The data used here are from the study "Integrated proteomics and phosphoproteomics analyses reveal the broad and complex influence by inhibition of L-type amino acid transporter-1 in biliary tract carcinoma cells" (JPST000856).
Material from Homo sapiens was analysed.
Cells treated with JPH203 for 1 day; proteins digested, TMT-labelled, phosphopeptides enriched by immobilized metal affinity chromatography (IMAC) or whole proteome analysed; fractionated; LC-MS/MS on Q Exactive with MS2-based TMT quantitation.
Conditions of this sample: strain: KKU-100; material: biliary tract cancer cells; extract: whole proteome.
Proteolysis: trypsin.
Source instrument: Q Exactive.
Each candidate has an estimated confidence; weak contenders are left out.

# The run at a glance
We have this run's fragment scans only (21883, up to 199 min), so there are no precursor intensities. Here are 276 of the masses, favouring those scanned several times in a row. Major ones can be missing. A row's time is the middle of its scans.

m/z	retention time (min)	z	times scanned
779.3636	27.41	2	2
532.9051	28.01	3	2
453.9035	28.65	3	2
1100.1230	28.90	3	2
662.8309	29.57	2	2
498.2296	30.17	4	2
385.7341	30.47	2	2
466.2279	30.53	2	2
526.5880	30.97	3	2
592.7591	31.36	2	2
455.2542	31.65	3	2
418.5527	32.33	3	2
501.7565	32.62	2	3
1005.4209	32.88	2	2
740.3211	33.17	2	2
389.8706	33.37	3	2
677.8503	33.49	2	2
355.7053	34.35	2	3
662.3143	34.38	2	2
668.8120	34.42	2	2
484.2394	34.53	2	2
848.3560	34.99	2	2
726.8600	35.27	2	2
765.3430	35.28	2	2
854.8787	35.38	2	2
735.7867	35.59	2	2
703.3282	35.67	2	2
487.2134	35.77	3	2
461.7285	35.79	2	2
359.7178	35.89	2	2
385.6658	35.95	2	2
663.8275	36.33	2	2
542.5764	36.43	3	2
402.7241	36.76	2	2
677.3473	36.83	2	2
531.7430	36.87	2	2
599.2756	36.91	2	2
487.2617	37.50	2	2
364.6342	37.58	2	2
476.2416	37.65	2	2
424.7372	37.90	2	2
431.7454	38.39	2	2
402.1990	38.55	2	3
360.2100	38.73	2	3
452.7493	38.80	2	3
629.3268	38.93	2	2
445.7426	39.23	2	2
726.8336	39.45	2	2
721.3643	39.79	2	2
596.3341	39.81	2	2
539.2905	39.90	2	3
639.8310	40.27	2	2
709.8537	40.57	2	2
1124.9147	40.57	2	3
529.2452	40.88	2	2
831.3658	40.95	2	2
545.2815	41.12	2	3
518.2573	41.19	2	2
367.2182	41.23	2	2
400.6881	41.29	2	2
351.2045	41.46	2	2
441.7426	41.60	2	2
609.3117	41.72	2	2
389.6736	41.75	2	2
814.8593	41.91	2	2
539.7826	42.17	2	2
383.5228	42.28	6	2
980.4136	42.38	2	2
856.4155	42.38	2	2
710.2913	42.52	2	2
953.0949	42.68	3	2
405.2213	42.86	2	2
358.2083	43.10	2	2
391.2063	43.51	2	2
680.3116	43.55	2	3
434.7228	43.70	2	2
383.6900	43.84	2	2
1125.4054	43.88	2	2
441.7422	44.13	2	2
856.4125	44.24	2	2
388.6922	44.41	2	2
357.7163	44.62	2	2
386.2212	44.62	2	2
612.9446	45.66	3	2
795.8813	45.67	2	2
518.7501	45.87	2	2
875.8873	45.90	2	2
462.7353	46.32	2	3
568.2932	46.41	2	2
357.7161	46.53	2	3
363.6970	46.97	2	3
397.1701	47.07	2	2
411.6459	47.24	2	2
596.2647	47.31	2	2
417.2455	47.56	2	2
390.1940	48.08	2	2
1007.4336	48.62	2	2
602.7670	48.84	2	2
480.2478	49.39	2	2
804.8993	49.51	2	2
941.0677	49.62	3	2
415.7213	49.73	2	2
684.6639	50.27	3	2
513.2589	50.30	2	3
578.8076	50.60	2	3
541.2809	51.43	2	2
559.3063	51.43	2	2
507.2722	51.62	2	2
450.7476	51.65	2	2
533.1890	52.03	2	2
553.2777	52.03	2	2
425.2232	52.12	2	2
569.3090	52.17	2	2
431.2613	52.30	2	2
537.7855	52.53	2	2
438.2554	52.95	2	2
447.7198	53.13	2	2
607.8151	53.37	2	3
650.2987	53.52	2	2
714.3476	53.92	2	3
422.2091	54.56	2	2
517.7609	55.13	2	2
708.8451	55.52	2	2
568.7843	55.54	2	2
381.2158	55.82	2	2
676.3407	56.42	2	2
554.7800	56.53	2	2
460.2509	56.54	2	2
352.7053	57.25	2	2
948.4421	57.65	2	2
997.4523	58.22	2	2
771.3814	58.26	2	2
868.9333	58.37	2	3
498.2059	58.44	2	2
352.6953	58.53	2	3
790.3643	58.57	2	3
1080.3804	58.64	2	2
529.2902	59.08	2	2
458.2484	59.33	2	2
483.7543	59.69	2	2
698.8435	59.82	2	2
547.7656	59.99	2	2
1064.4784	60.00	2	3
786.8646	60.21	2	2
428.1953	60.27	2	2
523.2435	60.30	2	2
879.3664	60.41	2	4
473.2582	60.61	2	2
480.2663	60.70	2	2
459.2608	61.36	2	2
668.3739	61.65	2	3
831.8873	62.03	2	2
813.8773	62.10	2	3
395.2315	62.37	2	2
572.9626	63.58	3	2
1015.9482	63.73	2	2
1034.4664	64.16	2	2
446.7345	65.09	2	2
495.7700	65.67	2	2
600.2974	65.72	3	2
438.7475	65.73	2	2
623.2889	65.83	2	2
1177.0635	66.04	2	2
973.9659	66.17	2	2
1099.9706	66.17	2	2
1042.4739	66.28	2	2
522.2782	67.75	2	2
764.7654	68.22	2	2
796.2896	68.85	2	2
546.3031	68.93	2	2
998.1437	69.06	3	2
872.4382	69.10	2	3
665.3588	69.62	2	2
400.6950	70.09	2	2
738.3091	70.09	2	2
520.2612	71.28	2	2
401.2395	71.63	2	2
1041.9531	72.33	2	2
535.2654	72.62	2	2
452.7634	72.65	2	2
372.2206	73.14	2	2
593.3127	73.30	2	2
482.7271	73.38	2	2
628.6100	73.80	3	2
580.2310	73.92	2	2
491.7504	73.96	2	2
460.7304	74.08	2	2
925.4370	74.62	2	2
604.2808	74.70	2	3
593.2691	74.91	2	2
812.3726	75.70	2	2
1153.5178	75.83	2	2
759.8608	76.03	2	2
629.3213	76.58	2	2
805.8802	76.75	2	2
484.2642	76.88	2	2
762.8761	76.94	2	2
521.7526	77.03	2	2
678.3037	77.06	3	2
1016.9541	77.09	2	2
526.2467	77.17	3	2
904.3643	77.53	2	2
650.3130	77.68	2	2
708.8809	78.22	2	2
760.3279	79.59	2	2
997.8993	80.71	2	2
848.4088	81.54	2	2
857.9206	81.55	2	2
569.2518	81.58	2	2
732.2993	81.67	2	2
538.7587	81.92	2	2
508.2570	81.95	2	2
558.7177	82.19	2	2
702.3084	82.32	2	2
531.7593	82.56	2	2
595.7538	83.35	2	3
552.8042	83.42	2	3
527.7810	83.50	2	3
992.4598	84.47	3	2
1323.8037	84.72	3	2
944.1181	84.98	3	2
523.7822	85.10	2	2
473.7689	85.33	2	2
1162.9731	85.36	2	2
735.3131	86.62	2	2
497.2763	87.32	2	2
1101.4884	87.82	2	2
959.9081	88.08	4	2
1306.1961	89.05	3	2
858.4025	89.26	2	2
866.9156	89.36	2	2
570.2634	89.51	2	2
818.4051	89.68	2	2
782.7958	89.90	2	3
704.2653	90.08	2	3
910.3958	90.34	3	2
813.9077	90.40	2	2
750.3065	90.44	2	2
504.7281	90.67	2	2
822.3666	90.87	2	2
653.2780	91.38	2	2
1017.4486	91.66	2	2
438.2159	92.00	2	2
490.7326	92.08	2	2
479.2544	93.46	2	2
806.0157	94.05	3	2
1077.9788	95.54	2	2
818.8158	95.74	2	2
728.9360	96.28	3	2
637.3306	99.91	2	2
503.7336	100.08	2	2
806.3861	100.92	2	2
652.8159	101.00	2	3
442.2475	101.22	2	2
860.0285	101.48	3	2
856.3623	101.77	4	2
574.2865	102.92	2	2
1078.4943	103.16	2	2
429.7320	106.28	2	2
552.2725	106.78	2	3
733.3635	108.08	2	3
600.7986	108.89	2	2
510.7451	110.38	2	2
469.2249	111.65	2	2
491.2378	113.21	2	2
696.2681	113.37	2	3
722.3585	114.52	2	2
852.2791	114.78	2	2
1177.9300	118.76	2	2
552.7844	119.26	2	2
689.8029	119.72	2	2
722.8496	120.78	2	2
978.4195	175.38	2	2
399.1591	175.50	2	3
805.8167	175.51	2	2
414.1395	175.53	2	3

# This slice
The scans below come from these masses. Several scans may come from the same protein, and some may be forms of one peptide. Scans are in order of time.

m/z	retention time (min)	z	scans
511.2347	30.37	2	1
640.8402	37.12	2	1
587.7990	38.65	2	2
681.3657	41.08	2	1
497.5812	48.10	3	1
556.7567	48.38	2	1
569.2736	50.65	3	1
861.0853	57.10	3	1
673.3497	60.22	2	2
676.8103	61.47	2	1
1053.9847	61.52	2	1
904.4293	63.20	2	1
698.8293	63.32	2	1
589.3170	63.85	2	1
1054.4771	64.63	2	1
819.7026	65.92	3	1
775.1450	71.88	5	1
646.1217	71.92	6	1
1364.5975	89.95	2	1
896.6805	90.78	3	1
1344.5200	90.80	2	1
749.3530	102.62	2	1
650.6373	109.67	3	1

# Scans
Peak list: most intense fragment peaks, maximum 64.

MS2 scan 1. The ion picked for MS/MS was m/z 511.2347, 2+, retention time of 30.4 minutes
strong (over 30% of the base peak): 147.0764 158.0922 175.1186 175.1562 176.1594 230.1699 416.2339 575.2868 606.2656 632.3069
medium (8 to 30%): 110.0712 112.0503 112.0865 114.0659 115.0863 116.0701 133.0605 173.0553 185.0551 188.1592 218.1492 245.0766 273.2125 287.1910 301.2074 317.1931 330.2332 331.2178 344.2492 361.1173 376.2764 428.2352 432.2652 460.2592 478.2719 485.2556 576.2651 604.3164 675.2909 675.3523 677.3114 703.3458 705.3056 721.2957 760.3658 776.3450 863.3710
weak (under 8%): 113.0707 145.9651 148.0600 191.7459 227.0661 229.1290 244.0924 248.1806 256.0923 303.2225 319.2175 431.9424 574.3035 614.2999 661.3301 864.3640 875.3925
Match: [+229.1629]-TEN[+0.9840]GAGDQ
Probability: 99%
From: Lupus La protein (SSB, P05455)
Fragment assignments: 147.08 y1; 230.17 intact tag; 244.09 y2-H2O; 245.08 y2-NH3; 303.22 a1; 331.22 b1; 432.27 a2; 460.26 b2; 575.29 b3; 604.32 a4; 614.30 b4-H2O; 632.31 b4; 675.35 a5; 703.35 b5; 760.37 b6; 875.39 b7

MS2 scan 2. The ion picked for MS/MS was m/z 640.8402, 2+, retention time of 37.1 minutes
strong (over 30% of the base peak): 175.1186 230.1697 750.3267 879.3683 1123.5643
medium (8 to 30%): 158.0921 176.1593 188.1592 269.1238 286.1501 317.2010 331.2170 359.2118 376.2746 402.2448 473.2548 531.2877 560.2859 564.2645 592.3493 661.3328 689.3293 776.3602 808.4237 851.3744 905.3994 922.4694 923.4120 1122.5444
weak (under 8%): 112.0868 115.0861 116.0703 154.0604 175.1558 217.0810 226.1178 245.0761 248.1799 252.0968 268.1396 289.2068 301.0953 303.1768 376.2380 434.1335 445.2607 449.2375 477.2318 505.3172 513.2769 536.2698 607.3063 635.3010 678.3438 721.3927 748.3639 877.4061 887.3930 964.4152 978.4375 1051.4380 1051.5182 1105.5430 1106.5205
Match: [+229.1629]-ENSESEK[+229.1629]
Probability: 99%
From: Peptidyl-prolyl cis-trans isomerase G (PPIG, Q13427)
Fragment assignments: 230.17 intact tag; 331.22 a1; 359.21 b1; 376.27 y1; 445.26 a2; 473.25 b2; 505.32 y2; 560.29 b3; 592.35 y3; 661.33 a4; 689.33 b4; 721.39 y4; 748.36 a5; 776.36 b5; 808.42 y5; 877.41 a6; 887.39 b6-H2O; 905.40 b6; 922.47 y6

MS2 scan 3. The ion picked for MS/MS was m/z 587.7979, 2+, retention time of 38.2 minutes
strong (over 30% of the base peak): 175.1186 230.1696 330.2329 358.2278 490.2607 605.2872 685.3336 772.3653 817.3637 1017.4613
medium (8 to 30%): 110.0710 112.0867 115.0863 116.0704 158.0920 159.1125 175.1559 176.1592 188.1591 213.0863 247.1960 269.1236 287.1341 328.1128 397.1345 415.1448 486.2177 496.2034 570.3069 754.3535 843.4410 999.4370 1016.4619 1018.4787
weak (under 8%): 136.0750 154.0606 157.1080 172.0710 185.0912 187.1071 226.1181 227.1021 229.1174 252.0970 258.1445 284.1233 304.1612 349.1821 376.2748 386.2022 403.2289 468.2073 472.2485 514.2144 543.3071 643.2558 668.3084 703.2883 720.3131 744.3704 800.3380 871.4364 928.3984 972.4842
Match: [+229.1629]-QPDDSVER
Probability: 99%
From: Tyrosine--tRNA ligase, mitochondrial (YARS2, Q9Y2Z4)
Fragment assignments: 112.09 immonium R-NH3; 157.11 y1-H2O; 158.09 y1-NH3; 159.11 internal SV-CO; 175.12 y1; 185.09 internal PD-CO; 187.11 internal SV; 213.09 internal PD; 229.12 internal VE; 230.17 intact tag; 287.13 y2-NH3; 304.16 y2; 328.11 internal PDD; 330.23 a1; 358.23 b1; 386.20 y3-NH3; 403.23 y3; 415.14 internal PDDS; 472.25 y4-H2O; 490.26 y4; 514.21 internal PDDSV; 570.31 b3; 605.29 y5; 643.26 internal PDDSVE; 668.31 b4-NH3; 685.33 b4; 703.29 y6-NH3; 720.31 y6; 744.37 a5; 754.35 b5-H2O; 772.37 b5; 800.34 y7-NH3; 817.36 y7; 843.44 a6; 871.44 b6

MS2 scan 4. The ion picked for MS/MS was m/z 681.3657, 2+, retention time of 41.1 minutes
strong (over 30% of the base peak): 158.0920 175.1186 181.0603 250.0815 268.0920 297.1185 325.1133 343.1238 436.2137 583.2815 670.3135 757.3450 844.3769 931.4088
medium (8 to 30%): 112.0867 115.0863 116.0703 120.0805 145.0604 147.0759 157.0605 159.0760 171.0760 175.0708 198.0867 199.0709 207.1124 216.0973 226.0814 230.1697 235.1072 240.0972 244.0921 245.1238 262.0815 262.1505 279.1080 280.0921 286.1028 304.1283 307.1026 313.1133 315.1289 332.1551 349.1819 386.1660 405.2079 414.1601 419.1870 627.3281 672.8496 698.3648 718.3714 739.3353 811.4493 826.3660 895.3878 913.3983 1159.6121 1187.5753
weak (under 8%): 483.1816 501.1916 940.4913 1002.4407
Match: [+229.1629]-EREALETER
Probability: 90%
From: Tyrosine--tRNA ligase, mitochondrial (YARS2, Q9Y2Z4)
Fragment assignments: 112.09 immonium R-NH3; 158.09 y1-NH3; 175.12 y1; 230.17 intact tag; 405.21 y3; 627.33 b3-NH3; 672.85 precursor-NH3++; 698.36 b4-NH3; 718.37 y6; 811.45 b5-NH3; 940.49 b6-NH3

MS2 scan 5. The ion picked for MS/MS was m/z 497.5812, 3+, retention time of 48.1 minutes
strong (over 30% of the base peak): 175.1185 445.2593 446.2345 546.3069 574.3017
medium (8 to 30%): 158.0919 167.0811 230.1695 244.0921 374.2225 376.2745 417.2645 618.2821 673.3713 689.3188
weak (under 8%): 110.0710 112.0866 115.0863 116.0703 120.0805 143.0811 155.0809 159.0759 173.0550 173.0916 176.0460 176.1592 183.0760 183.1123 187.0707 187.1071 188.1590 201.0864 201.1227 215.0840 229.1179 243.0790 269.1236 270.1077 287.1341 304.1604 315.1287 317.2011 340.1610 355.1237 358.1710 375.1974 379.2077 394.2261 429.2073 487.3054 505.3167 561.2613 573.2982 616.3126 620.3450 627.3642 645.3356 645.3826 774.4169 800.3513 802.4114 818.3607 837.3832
Match: [+229.1629]-SGAEVEAGDAAER
Probability: 99%
From: Isoform 2 of Ribonucleoprotein PTB-binding 1 (RAVER1, Q8IY67-2) (or a close relative)
Fragment assignments: 112.09 immonium R-NH3; 115.09 internal AA-CO; 143.08 internal AA; 158.09 y1-NH3; 159.08 internal DA-CO; 173.06 internal GD; 173.09 internal AE-CO; 175.12 y1; 183.08 internal AE-H2O; 187.07 internal DA; 201.09 internal AE; 201.12 internal EV-CO; 229.12 internal EV; 230.17 intact tag; 244.09 internal AGD; 287.13 y2-NH3; 304.16 y2; 315.13 internal AGDA; 317.20 b1; 358.17 y3-NH3; 374.22 b2; 375.20 y3; 417.26 a3; 429.21 y4-NH3; 445.26 b3; 446.23 y4; 546.31 a4; 561.26 y5; 574.30 b4; 618.28 y6; 673.37 b5; 689.32 y7; 774.42 a6; 800.35 y8-H2O; 802.41 b6; 818.36 y8

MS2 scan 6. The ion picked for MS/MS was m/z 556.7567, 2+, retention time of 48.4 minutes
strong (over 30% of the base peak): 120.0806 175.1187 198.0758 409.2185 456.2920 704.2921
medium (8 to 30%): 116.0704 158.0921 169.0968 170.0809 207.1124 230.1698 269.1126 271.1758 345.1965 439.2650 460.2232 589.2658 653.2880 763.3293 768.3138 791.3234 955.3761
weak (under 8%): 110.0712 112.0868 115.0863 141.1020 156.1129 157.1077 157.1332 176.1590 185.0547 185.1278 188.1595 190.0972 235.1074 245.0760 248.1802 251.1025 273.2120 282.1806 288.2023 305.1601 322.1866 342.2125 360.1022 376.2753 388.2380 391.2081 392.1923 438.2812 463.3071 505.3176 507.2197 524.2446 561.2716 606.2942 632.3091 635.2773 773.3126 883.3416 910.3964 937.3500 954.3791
Match: [+229.1629]-DDEDSFR
Probability: 99%
From: 5'-3' exoribonuclease 2 (XRN2, Q9H0D6)
Fragment assignments: 112.09 immonium R-NH3; 120.08 immonium F; 157.11 y1-H2O; 158.09 y1-NH3; 175.12 y1; 207.11 internal SF-CO; 230.17 intact tag; 235.11 internal SF; 245.08 internal DE; 305.16 y2-NH3; 322.19 y2; 345.20 b1; 360.10 internal DED; 391.21 y3-H2O; 392.19 y3-NH3; 409.22 y3; 460.22 b2; 507.22 y4-NH3; 524.24 y4; 561.27 a3; 589.27 b3; 635.28 y5-H2O; 653.29 y5; 704.29 b4; 763.33 a5; 768.31 y6; 773.31 b5-H2O; 791.32 b5

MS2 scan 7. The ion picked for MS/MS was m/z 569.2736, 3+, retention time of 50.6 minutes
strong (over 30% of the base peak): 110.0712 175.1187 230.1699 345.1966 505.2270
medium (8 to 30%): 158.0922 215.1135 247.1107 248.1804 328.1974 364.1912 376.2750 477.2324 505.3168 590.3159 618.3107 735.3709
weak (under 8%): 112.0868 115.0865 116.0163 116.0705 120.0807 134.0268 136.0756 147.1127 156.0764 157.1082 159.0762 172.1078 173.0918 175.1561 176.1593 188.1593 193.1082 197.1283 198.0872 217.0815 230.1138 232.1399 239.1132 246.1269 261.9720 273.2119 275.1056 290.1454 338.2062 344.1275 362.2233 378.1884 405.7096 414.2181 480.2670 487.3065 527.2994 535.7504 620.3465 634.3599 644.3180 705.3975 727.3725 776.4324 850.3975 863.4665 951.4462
Match: [+229.1629]-N[+0.9840]C[+57.0215]IHTDDDEK[+229.1629]
Probability: 99%
From: Sulfide:quinone oxidoreductase, mitochondrial (SQOR, Q9Y6N5)
Fragment assignments: 110.07 immonium H; 217.08 internal TD; 230.17 intact tag; 239.11 internal HT; 345.20 b1; 376.28 y1; 378.19 b4++; 477.23 a2; 487.31 y2-H2O; 505.23 b2; 505.32 y2; 535.75 y7-H2O++; 590.32 a3; 618.31 b3; 620.35 y3; 735.37 y4; 850.40 y5; 951.45 y6

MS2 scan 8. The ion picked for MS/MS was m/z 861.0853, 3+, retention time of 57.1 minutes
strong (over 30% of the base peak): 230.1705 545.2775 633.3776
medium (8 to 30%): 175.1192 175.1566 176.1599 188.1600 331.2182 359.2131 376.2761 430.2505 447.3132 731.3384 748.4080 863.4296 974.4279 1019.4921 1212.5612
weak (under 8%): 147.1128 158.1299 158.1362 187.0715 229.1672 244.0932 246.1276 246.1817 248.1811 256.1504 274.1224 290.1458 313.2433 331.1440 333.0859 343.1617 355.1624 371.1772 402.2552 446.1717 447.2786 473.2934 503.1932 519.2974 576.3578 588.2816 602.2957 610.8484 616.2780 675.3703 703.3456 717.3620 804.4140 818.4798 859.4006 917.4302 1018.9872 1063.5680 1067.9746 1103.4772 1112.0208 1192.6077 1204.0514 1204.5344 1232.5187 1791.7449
Match: [+229.1629]-EADGEQDEEEK[+229.1629]DDGEAK[+229.1629]
Probability: 99%
From: Cell division cycle and apoptosis regulator protein 1 (CCAR1, Q8IX12)
Fragment assignments: 187.07 internal AD; 230.17 intact tag; 244.09 internal QD; 331.22 a1; 359.21 b1; 376.28 y1; 402.26 a2; 430.25 b2; 447.31 y2; 473.29 internal K[+229.1629]D; 545.28 b3; 576.36 y3; 602.30 b4; 610.85 y7++; 633.38 y4; 675.37 y8++; 703.35 a5; 717.36 internal EK[+229.1629]DD; 731.34 b5; 748.41 y5; 804.41 y10++; 859.40 b6; 863.43 y6; 917.43 b12++; 974.43 b7; 1018.99 y14++; 1019.49 y14++ iso1; 1067.97 b15++; 1103.48 b8; 1112.02 y16++; 1232.52 b9

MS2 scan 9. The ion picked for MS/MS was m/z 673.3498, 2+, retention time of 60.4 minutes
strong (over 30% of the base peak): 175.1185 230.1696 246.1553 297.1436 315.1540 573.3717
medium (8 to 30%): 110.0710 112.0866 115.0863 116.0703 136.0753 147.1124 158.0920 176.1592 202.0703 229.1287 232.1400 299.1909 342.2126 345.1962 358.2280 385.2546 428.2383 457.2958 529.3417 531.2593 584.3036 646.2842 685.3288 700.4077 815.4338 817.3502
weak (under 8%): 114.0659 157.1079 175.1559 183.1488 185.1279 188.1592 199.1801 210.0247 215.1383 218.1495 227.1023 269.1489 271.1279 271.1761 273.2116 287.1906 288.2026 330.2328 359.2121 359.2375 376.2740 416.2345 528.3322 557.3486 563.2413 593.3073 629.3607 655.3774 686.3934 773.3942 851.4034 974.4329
Match: [+229.1629]-DAN[+0.9840]N[+0.9840]GNLQLR
Probability: 99%
From: Lupus La protein (SSB, P05455)
Fragment assignments: 112.09 immonium R-NH3; 157.11 y1-H2O; 158.09 y1-NH3; 175.12 y1; 230.17 intact tag; 271.18 y2-NH3; 288.20 y2; 345.20 b1; 416.23 b2; 529.34 y4; 531.26 b3; 646.28 b4; 700.41 y6; 815.43 y7; 817.35 b6

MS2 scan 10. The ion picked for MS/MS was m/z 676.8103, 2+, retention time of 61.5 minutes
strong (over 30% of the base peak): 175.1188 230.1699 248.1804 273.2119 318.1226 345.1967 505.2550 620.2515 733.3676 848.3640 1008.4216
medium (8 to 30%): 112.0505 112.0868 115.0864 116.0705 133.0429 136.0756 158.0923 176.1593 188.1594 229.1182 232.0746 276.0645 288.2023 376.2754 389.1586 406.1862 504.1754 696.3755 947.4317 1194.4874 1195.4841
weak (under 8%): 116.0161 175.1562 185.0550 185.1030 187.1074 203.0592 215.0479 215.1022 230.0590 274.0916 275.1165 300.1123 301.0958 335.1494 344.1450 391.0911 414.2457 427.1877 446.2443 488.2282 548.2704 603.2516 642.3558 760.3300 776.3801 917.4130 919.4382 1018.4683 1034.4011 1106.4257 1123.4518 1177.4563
Match: [+229.1629]-N[+0.9840]C[+57.0215]DLDVAC[+57.0215]R
Probability: 99%
From: Aldehyde dehydrogenase, dimeric NADP-preferring (ALDH3A1, P30838)
Fragment assignments: 112.09 immonium R-NH3; 133.04 immonium C(cam); 158.09 y1-NH3; 175.12 y1; 187.11 internal DV-CO; 215.10 internal DV; 229.12 internal DL; 230.17 intact tag; 232.07 internal AC[+57.0215]; 276.06 internal C[+57.0215]D; 318.12 y2-NH3; 335.15 y2; 344.15 internal DLD; 345.20 b1; 389.16 y3-NH3; 406.19 y3; 488.23 y4-NH3; 504.18 internal C[+57.0215]DLD; 505.26 y4; 603.25 y5-NH3; 620.25 b3; 733.37 y6; 848.36 b5; 919.44 a6; 947.43 b6; 1008.42 y8; 1018.47 b7

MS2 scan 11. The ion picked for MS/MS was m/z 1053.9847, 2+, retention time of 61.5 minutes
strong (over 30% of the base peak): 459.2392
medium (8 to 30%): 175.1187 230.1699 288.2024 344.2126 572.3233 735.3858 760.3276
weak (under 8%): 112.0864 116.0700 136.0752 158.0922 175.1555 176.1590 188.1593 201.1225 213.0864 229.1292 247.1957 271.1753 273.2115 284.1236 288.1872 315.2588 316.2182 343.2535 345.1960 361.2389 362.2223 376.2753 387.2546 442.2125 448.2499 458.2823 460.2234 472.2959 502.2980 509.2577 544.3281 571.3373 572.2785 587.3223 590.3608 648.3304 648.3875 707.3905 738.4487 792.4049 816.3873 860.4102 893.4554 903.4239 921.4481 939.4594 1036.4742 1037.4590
Match: [+229.1629]-LEDNDSAASDPDAETTAR
Probability: 90%
From: Centrosomal protein of 41 kDa (CEP41, Q9BYV8)
Fragment assignments: 112.09 immonium R-NH3; 158.09 y1-NH3; 175.12 y1; 229.13 y2-NH3; 230.17 intact tag; 315.26 a1; 343.25 b1; 448.25 y4; 472.30 b2; 587.32 b3; 648.33 y6; 816.39 b5; 860.41 y8; 903.42 b6

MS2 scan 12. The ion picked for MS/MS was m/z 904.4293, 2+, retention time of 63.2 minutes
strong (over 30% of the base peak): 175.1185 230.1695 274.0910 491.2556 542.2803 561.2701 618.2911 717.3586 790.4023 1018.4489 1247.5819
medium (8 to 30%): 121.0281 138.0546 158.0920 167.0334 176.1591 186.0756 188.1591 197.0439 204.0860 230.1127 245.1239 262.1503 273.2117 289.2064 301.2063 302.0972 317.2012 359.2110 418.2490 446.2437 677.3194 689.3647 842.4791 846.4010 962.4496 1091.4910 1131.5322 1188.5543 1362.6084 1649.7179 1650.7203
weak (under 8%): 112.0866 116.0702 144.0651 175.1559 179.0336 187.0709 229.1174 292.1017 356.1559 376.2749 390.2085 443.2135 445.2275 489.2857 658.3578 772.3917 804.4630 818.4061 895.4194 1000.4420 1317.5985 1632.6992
Match: [+229.1629]-SEDGVEGDLGETQSR
Probability: 99%
From: Neuroblast differentiation-associated protein AHNAK (AHNAK, Q09666)
Fragment assignments: 112.09 immonium R-NH3; 158.09 y1-NH3; 175.12 y1; 187.07 internal EG; 229.12 internal VE; 230.11 internal TQ; 230.17 intact tag; 245.12 y2-NH3; 262.15 y2; 289.21 a1; 302.10 internal EDG; 317.20 b1; 390.21 y3; 418.25 a2; 446.24 b2; 491.26 y4; 561.27 b3; 618.29 b4; 677.32 y6; 689.36 a5; 717.36 b5; 772.39 y7-H2O; 790.40 y7; 818.41 a6; 846.40 b6; 895.42 precursor-H2O++; 962.45 y9; 1000.44 b8-H2O; 1018.45 b8; 1091.49 y10; 1131.53 b9; 1188.55 b10; 1247.58 y12; 1317.60 b11; 1362.61 y13

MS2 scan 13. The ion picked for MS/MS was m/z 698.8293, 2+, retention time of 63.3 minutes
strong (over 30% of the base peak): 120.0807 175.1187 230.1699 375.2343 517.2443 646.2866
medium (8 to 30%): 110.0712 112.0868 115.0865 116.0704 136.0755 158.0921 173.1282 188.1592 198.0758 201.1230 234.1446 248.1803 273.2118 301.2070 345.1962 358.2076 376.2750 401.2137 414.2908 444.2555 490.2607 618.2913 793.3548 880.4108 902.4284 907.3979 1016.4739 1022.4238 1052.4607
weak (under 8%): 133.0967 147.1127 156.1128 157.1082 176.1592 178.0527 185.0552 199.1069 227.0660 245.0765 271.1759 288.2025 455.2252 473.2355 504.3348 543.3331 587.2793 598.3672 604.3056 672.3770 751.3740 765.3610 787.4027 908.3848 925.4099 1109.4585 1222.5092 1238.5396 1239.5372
Match: [+229.1629]-DGDEFNN[+0.9840]SIR
Probability: 99%
From: Dedicator of cytokinesis protein 5 (DOCK5, Q9H7D0)
Fragment assignments: 112.09 immonium R-NH3; 120.08 immonium F; 157.11 y1-H2O; 158.09 y1-NH3; 173.13 internal SI-CO; 175.12 y1; 201.12 internal SI; 227.07 internal DE-H2O; 230.17 intact tag; 245.08 internal DE; 271.18 y2-NH3; 288.20 y2; 345.20 b1; 358.21 y3-NH3; 375.23 y3; 473.24 y4-NH3; 490.26 y4; 517.24 b3; 587.28 y5-NH3; 604.31 y5; 618.29 a4; 646.29 b4; 751.37 y6; 765.36 a5; 793.35 b5; 880.41 y7; 907.40 b6; 1022.42 b7; 1052.46 y9; 1109.46 b8

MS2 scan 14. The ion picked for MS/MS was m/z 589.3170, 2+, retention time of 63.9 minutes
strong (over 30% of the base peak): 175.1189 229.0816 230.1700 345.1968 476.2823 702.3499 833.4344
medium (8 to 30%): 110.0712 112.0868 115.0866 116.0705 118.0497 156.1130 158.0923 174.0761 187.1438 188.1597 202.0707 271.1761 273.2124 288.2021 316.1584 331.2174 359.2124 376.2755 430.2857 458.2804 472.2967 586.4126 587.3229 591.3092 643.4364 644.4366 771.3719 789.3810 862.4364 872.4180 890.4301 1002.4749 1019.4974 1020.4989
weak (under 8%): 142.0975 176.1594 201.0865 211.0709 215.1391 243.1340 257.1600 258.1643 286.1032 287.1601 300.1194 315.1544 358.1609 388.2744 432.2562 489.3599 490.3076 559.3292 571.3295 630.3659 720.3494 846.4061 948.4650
Match: [+229.1629]-DLEDSTLR
Probability: 99%
From: Isoform 4 of Inhibitor of nuclear factor kappa-B kinase-interacting protein (IKBIP, Q70UQ0-4)
Fragment assignments: 112.09 immonium R-NH3; 158.09 y1-NH3; 175.12 y1; 187.14 internal TL-CO; 215.14 internal TL; 230.17 intact tag; 243.13 internal LE; 271.18 y2-NH3; 288.20 y2; 345.20 b1; 358.16 internal LED; 430.29 a2; 458.28 b2; 476.28 y4; 559.33 a3; 587.32 b3; 591.31 y5; 702.35 b4; 720.35 y6; 771.37 b5-H2O; 789.38 b5; 833.43 y7; 862.44 a6; 872.42 b6-H2O; 890.43 b6

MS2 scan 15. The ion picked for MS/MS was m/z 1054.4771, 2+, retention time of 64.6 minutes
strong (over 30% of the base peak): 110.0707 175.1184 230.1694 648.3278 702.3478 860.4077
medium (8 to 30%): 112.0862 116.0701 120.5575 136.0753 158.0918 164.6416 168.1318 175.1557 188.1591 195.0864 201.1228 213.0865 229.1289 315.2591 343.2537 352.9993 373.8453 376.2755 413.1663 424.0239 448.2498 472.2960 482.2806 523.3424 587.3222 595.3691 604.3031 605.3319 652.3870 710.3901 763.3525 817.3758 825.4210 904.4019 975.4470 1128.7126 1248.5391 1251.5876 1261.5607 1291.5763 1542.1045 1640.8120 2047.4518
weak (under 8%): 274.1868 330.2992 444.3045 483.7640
Against scan 11, this peptide measures about 0.98 Da heavier. The peaks in common include scan 11's b1, b2, b3, y1, y4, y6 and y8. Shifted by that mass: that scan's b5 to 817.38, b6 to 904.40.
Match: [+229.1629]-LEDN[+0.9840]DSAASDPDAETTAR
Probability: 99%
From: Centrosomal protein of 41 kDa (CEP41, Q9BYV8)
Fragment assignments: 112.09 immonium R-NH3; 158.09 y1-NH3; 175.12 y1; 213.09 internal DP; 229.13 y2-NH3; 230.17 intact tag; 315.26 a1; 343.25 b1; 413.17 internal PDAE; 444.30 a2; 448.25 y4; 472.30 b2; 587.32 b3; 648.33 y6; 702.35 b4; 763.35 y7; 817.38 b5; 860.41 y8; 904.40 b6; 975.45 b7; 1248.54 b10; 1291.58 y13

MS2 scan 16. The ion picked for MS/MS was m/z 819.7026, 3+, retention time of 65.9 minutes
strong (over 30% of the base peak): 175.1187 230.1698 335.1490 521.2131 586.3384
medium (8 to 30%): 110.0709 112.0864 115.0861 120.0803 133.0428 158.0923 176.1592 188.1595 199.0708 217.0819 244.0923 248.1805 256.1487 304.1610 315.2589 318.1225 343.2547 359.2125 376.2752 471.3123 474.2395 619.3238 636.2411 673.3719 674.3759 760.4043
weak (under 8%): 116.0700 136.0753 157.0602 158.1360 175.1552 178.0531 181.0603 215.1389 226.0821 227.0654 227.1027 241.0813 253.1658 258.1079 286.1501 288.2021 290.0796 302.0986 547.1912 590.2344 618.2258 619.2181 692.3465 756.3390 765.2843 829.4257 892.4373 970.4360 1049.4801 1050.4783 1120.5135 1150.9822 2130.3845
Match: [+229.1629]-IQDSSC[+57.0215]EASSELREN[+0.9840]GEC[+57.0215]R
Probability: 99%
From: KN motif and ankyrin repeat domain-containing protein 1 (KANK1, Q14678)
Fragment assignments: 112.09 immonium R-NH3; 133.04 immonium C(cam); 158.09 y1-NH3; 175.12 y1; 199.07 internal SE-H2O; 217.08 internal SE; 230.17 intact tag; 244.09 internal QD; 286.15 internal RE; 290.08 internal C[+57.0215]E; 302.10 internal EN[+0.9840]G; 315.26 a1; 318.12 y2-NH3; 335.15 y2; 343.25 b1; 471.31 b2; 521.21 y4; 586.34 b3; 618.23 y5-H2O; 619.22 y5-NH3; 636.24 y5; 673.37 b4; 760.40 b5; 765.28 y6; 1049.48 b7; 1050.48 b7 iso1; 1120.51 b8

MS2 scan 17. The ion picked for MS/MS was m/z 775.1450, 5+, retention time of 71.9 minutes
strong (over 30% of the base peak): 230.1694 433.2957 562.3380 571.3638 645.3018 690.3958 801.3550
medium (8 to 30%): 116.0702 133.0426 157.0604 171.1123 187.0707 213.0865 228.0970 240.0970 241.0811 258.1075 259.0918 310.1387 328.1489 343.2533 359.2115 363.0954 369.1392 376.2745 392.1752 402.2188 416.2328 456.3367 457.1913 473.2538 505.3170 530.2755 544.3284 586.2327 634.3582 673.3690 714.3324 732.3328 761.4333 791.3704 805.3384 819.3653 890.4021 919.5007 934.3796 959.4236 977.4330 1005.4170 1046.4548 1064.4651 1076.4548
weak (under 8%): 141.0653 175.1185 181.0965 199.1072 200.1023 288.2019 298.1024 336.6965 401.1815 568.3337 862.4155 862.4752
Match: [+229.1629]-EGGGDSSASSPTEEEQEQGEIGAC[+57.0215]SDEGTAQEGK[+229.1629]
Probability: 99%
From: MARCKS-related protein (MARCKSL1, P49006)
Fragment assignments: 133.04 immonium C(cam); 171.11 internal IG; 181.10 internal PT-H2O; 187.07 internal GE; 199.11 internal PT; 200.10 internal AQ; 230.17 intact tag; 240.10 internal EQ-H2O; 241.08 internal EE-H2O; 258.11 internal EQ; 259.09 internal EE; 310.14 internal PTE-H2O; 328.15 internal PTE; 336.70 y4-H2O++; 359.21 b1; 363.10 internal C[+57.0215]SD; 376.27 y1; 416.23 b2; 433.30 y2; 457.19 internal PTEE; 473.25 b3; 530.28 b4; 544.33 y3-H2O; 562.34 y3; 586.23 internal PTEEE; 645.30 b5; 673.37 y4-NH3; 690.40 y4; 732.33 b6; 761.43 y5; 791.37 a7; 801.36 b7-H2O; 819.37 b7; 862.48 y6; 890.40 b8; 919.50 y7; 959.42 b9-H2O; 977.43 b9; 1046.45 b10-H2O; 1064.47 b10

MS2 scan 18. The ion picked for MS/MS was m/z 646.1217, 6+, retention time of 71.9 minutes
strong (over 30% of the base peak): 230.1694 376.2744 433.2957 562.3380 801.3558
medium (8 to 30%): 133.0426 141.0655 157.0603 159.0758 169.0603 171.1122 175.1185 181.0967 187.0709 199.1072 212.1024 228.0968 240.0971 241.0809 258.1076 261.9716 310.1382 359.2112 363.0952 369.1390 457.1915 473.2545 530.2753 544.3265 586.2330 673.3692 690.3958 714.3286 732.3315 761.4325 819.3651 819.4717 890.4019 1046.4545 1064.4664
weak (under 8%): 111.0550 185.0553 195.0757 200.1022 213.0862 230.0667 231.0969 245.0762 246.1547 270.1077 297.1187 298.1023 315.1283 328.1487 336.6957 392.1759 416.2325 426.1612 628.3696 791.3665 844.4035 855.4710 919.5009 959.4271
Same neutral mass as scan 17, at another charge and at about the same time. The peaks in common include that scan's b8, b10, y1, y2, y3, y4, y5 and y7.
Match: [+229.1629]-EGGGDSSASSPTEEEQEQGEIGAC[+57.0215]SDEGTAQEGK[+229.1629]
Probability: 90%
From: MARCKS-related protein (MARCKSL1, P49006)
Fragment assignments: 133.04 immonium C(cam); 141.07 internal SA-H2O; 159.08 internal SA; 169.06 internal GE-H2O; 171.11 internal IG; 181.10 internal PT-H2O; 187.07 internal GE; 199.11 internal PT; 200.10 internal AQ; 213.09 internal TE-H2O; 230.17 intact tag; 231.10 internal TE; 240.10 internal EQ-H2O; 245.08 internal DE; 258.11 internal EQ; 297.12 internal EQG-H2O; 310.14 internal PTE-H2O; 315.13 internal EQG; 328.15 internal PTE; 336.70 y4-H2O++; 359.21 b1; 363.10 internal C[+57.0215]SD; 376.27 y1; 416.23 b2; 433.30 y2; 457.19 internal PTEE; 473.25 b3; 530.28 b4; 544.33 y3-H2O; 562.34 y3; 586.23 internal PTEEE; 673.37 y4-NH3; 690.40 y4; 714.33 b6-H2O; 732.33 b6; 761.43 y5; 791.37 a7; 801.36 b7-H2O; 819.37 b7; 890.40 b8; 919.50 y7; 959.43 b9-H2O; 1046.45 b10-H2O; 1064.47 b10

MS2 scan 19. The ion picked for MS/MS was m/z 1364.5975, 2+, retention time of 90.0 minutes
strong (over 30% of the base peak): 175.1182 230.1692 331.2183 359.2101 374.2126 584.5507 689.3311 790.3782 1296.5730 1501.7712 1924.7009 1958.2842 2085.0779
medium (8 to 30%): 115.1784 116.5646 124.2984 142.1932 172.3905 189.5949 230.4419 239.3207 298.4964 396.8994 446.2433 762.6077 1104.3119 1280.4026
Match: [+229.1629]-ESQDTVAENDDGGFSEEWEAQR
Probability: 90%
From: Presenilin-1 (PSEN1, P49768)
Fragment assignments: 175.12 y1; 230.17 intact tag; 331.22 a1; 359.21 b1; 374.21 y3; 446.24 b2; 689.33 b4; 790.38 b5

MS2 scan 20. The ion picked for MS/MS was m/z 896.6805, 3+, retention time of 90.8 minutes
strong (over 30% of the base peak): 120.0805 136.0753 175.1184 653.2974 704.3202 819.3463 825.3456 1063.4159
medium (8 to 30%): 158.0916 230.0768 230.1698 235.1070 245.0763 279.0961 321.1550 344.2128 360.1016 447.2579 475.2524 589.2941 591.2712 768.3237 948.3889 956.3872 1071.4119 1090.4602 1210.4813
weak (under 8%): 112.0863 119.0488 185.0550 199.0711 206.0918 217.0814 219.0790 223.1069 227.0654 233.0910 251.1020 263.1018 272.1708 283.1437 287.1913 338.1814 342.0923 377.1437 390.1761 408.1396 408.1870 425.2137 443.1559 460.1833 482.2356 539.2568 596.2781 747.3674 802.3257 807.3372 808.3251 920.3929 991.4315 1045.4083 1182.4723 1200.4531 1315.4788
Match: [+229.1629]-GGMNDDEDFYDEDMGDGGGGSYR
Probability: 99%
From: Zinc finger CCCH domain-containing protein 4 (ZC3H4, Q9UPT8)
Fragment assignments: 112.09 immonium R-NH3; 120.08 immonium F; 136.08 immonium Y; 158.09 y1-NH3; 175.12 y1; 217.08 internal DE-CO; 223.11 internal SY-CO; 227.07 internal DE-H2O; 230.08 internal ND; 230.17 intact tag; 233.09 internal SY-H2O; 235.11 internal DF-CO; 245.08 internal DE; 251.10 internal SY; 263.10 internal DF; 279.10 internal YD; 287.19 b1; 321.16 y2-NH3; 338.18 y2; 342.09 internal DDE-H2O; 344.21 b2; 360.10 internal DDE; 408.14 internal YDE; 408.19 y3-NH3; 425.21 y3; 447.26 a3; 475.25 b3; 482.24 y4; 539.26 y5; 589.29 b4; 596.28 y6; 653.30 y7; 704.32 b5; 768.32 y8; 802.33 b6-NH3; 807.34 y9-H2O; 808.33 y9-NH3; 819.35 b6; 825.35 y9; 920.39 a7; 948.39 b7; 956.39 y10; 1045.41 b8-H2O; 1063.42 b8; 1071.41 y11; 1200.45 y12; 1210.48 b9; 1315.48 y13

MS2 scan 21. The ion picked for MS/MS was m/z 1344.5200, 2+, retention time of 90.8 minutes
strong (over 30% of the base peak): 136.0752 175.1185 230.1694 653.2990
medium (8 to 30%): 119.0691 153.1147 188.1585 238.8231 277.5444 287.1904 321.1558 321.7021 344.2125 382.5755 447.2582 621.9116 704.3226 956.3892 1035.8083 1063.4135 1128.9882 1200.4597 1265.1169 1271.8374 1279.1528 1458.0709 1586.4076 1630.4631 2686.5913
Same neutral mass as scan 20, in a different charge state and at about the same time. Recurring here: that scan's b1, b2, b5, b8, y1, y7, y10 and y12.
Match: [+229.1629]-GGMNDDEDFYDEDMGDGGGGSYR
Probability: 90%
From: Zinc finger CCCH domain-containing protein 4 (ZC3H4, Q9UPT8)
Fragment assignments: 136.08 immonium Y; 175.12 y1; 230.17 intact tag; 287.19 b1; 321.16 y2-NH3; 344.21 b2; 447.26 a3; 653.30 y7; 704.32 b5; 956.39 y10; 1063.41 b8; 1200.46 y12

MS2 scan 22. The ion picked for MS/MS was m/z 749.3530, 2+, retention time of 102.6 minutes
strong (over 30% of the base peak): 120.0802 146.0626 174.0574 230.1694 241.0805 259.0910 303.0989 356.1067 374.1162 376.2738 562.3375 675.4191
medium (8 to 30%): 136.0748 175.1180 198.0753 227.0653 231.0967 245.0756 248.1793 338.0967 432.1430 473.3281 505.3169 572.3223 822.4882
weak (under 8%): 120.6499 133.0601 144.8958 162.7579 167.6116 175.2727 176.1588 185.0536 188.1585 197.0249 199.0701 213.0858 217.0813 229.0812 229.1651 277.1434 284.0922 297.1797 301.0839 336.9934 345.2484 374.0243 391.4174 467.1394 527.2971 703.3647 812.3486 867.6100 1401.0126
Match: [+42.0106]-MEEDEFIGEK[+229.1629]
Probability: 99%
From: Ubiquitin-like-conjugating enzyme ATG10 (ATG10, Q9H0Y0)
Fragment assignments: 120.08 immonium F; 146.06 a1; 174.06 b1; 217.08 internal ED-CO; 227.07 internal ED-H2O; 230.17 intact tag; 231.10 internal EE-CO; 241.08 internal EE-H2O; 245.08 internal ED; 259.09 internal EE; 303.10 b2; 356.11 internal EED-H2O; 374.12 internal EED; 376.27 y1; 432.14 b3; 505.32 y2; 562.34 y3; 675.42 y4; 822.49 y5

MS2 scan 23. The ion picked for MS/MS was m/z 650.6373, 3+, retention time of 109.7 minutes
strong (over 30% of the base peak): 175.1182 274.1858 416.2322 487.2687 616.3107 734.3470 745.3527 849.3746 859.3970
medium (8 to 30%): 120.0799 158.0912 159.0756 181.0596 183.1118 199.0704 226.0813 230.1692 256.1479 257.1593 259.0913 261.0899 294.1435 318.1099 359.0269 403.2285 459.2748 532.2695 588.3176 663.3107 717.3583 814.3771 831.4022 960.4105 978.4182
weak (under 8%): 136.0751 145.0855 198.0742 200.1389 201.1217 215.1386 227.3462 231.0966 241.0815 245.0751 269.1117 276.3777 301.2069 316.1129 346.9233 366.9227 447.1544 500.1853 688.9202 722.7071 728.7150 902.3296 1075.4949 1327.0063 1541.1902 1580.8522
Match: [+229.1629]-ADAEENLEDAMEEVR
Probability: 99%
From: G-protein coupled receptor-associated protein LMBRD2 (LMBRD2, Q68DH5)
Fragment assignments: 158.09 y1-NH3; 175.12 y1; 230.17 intact tag; 231.10 internal EE-CO; 241.08 internal EE-H2O; 245.08 internal ED; 257.16 y2-NH3; 259.09 internal EE; 261.09 internal ME; 274.19 y2; 301.21 b1; 316.11 internal DAE; 318.11 internal DAM; 403.23 y3; 416.23 b2; 447.15 internal EDAM; 459.27 a3; 487.27 b3; 532.27 y4; 588.32 a4; 616.31 b4; 663.31 y5; 717.36 a5; 734.35 y6; 745.35 b5; 831.40 a6; 849.37 y7; 859.40 b6; 960.41 y8-H2O; 978.42 y8

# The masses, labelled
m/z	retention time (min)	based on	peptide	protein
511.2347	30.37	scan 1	[+229.1629]-TEN[+0.9840]GAGDQ	SSB
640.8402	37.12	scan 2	[+229.1629]-ENSESEK[+229.1629]	PPIG
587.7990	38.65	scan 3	[+229.1629]-QPDDSVER	YARS2
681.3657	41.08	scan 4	[+229.1629]-EREALETER	YARS2
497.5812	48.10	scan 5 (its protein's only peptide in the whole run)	[+229.1629]-SGAEVEAGDAAER	RAVER1 (or a close relative) (rests on one peptide)
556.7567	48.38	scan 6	[+229.1629]-DDEDSFR	XRN2
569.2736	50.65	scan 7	[+229.1629]-N[+0.9840]C[+57.0215]IHTDDDEK[+229.1629]	SQOR
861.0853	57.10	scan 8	[+229.1629]-EADGEQDEEEK[+229.1629]DDGEAK[+229.1629]	CCAR1
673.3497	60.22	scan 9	[+229.1629]-DAN[+0.9840]N[+0.9840]GNLQLR	SSB
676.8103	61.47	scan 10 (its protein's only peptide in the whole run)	[+229.1629]-N[+0.9840]C[+57.0215]DLDVAC[+57.0215]R	ALDH3A1 (rests on one peptide)
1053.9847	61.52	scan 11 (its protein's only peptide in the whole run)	[+229.1629]-LEDNDSAASDPDAETTAR	CEP41 (rests on one peptide)
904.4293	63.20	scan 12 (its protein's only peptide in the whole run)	[+229.1629]-SEDGVEGDLGETQSR	AHNAK (rests on one peptide)
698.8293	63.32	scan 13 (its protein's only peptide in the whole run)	[+229.1629]-DGDEFNN[+0.9840]SIR	DOCK5 (rests on one peptide)
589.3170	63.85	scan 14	[+229.1629]-DLEDSTLR	IKBIP
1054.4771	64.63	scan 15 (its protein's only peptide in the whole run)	[+229.1629]-LEDN[+0.9840]DSAASDPDAETTAR	CEP41 (rests on one peptide)
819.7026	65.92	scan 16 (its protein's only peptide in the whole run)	[+229.1629]-IQDSSC[+57.0215]EASSELREN[+0.9840]GEC[+57.0215]R	KANK1 (rests on one peptide)
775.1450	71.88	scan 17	[+229.1629]-EGGGDSSASSPTEEEQEQGEIGAC[+57.0215]SDEGTAQEGK[+229.1629]	MARCKSL1
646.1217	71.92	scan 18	[+229.1629]-EGGGDSSASSPTEEEQEQGEIGAC[+57.0215]SDEGTAQEGK[+229.1629]	MARCKSL1
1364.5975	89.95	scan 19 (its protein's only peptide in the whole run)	[+229.1629]-ESQDTVAENDDGGFSEEWEAQR	PSEN1 (rests on one peptide)
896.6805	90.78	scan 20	[+229.1629]-GGMNDDEDFYDEDMGDGGGGSYR	ZC3H4
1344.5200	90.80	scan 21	[+229.1629]-GGMNDDEDFYDEDMGDGGGGSYR	ZC3H4
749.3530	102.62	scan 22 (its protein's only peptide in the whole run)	[+42.0106]-MEEDEFIGEK[+229.1629]	ATG10 (rests on one peptide)
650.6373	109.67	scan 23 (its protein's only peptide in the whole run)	[+229.1629]-ADAEENLEDAMEEVR	LMBRD2 (rests on one peptide)

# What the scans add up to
- Scans 1 and 9: 2 peptides of Lupus La protein (SSB, P05455). These scans cover residues 288-297 and 401-408 of its 408 residues.
- Scans 3 and 4: 2 peptides of Tyrosine--tRNA ligase, mitochondrial (YARS2, Q9Y2Z4). These scans cover residues 128-136 and 309-316 of its 477 residues.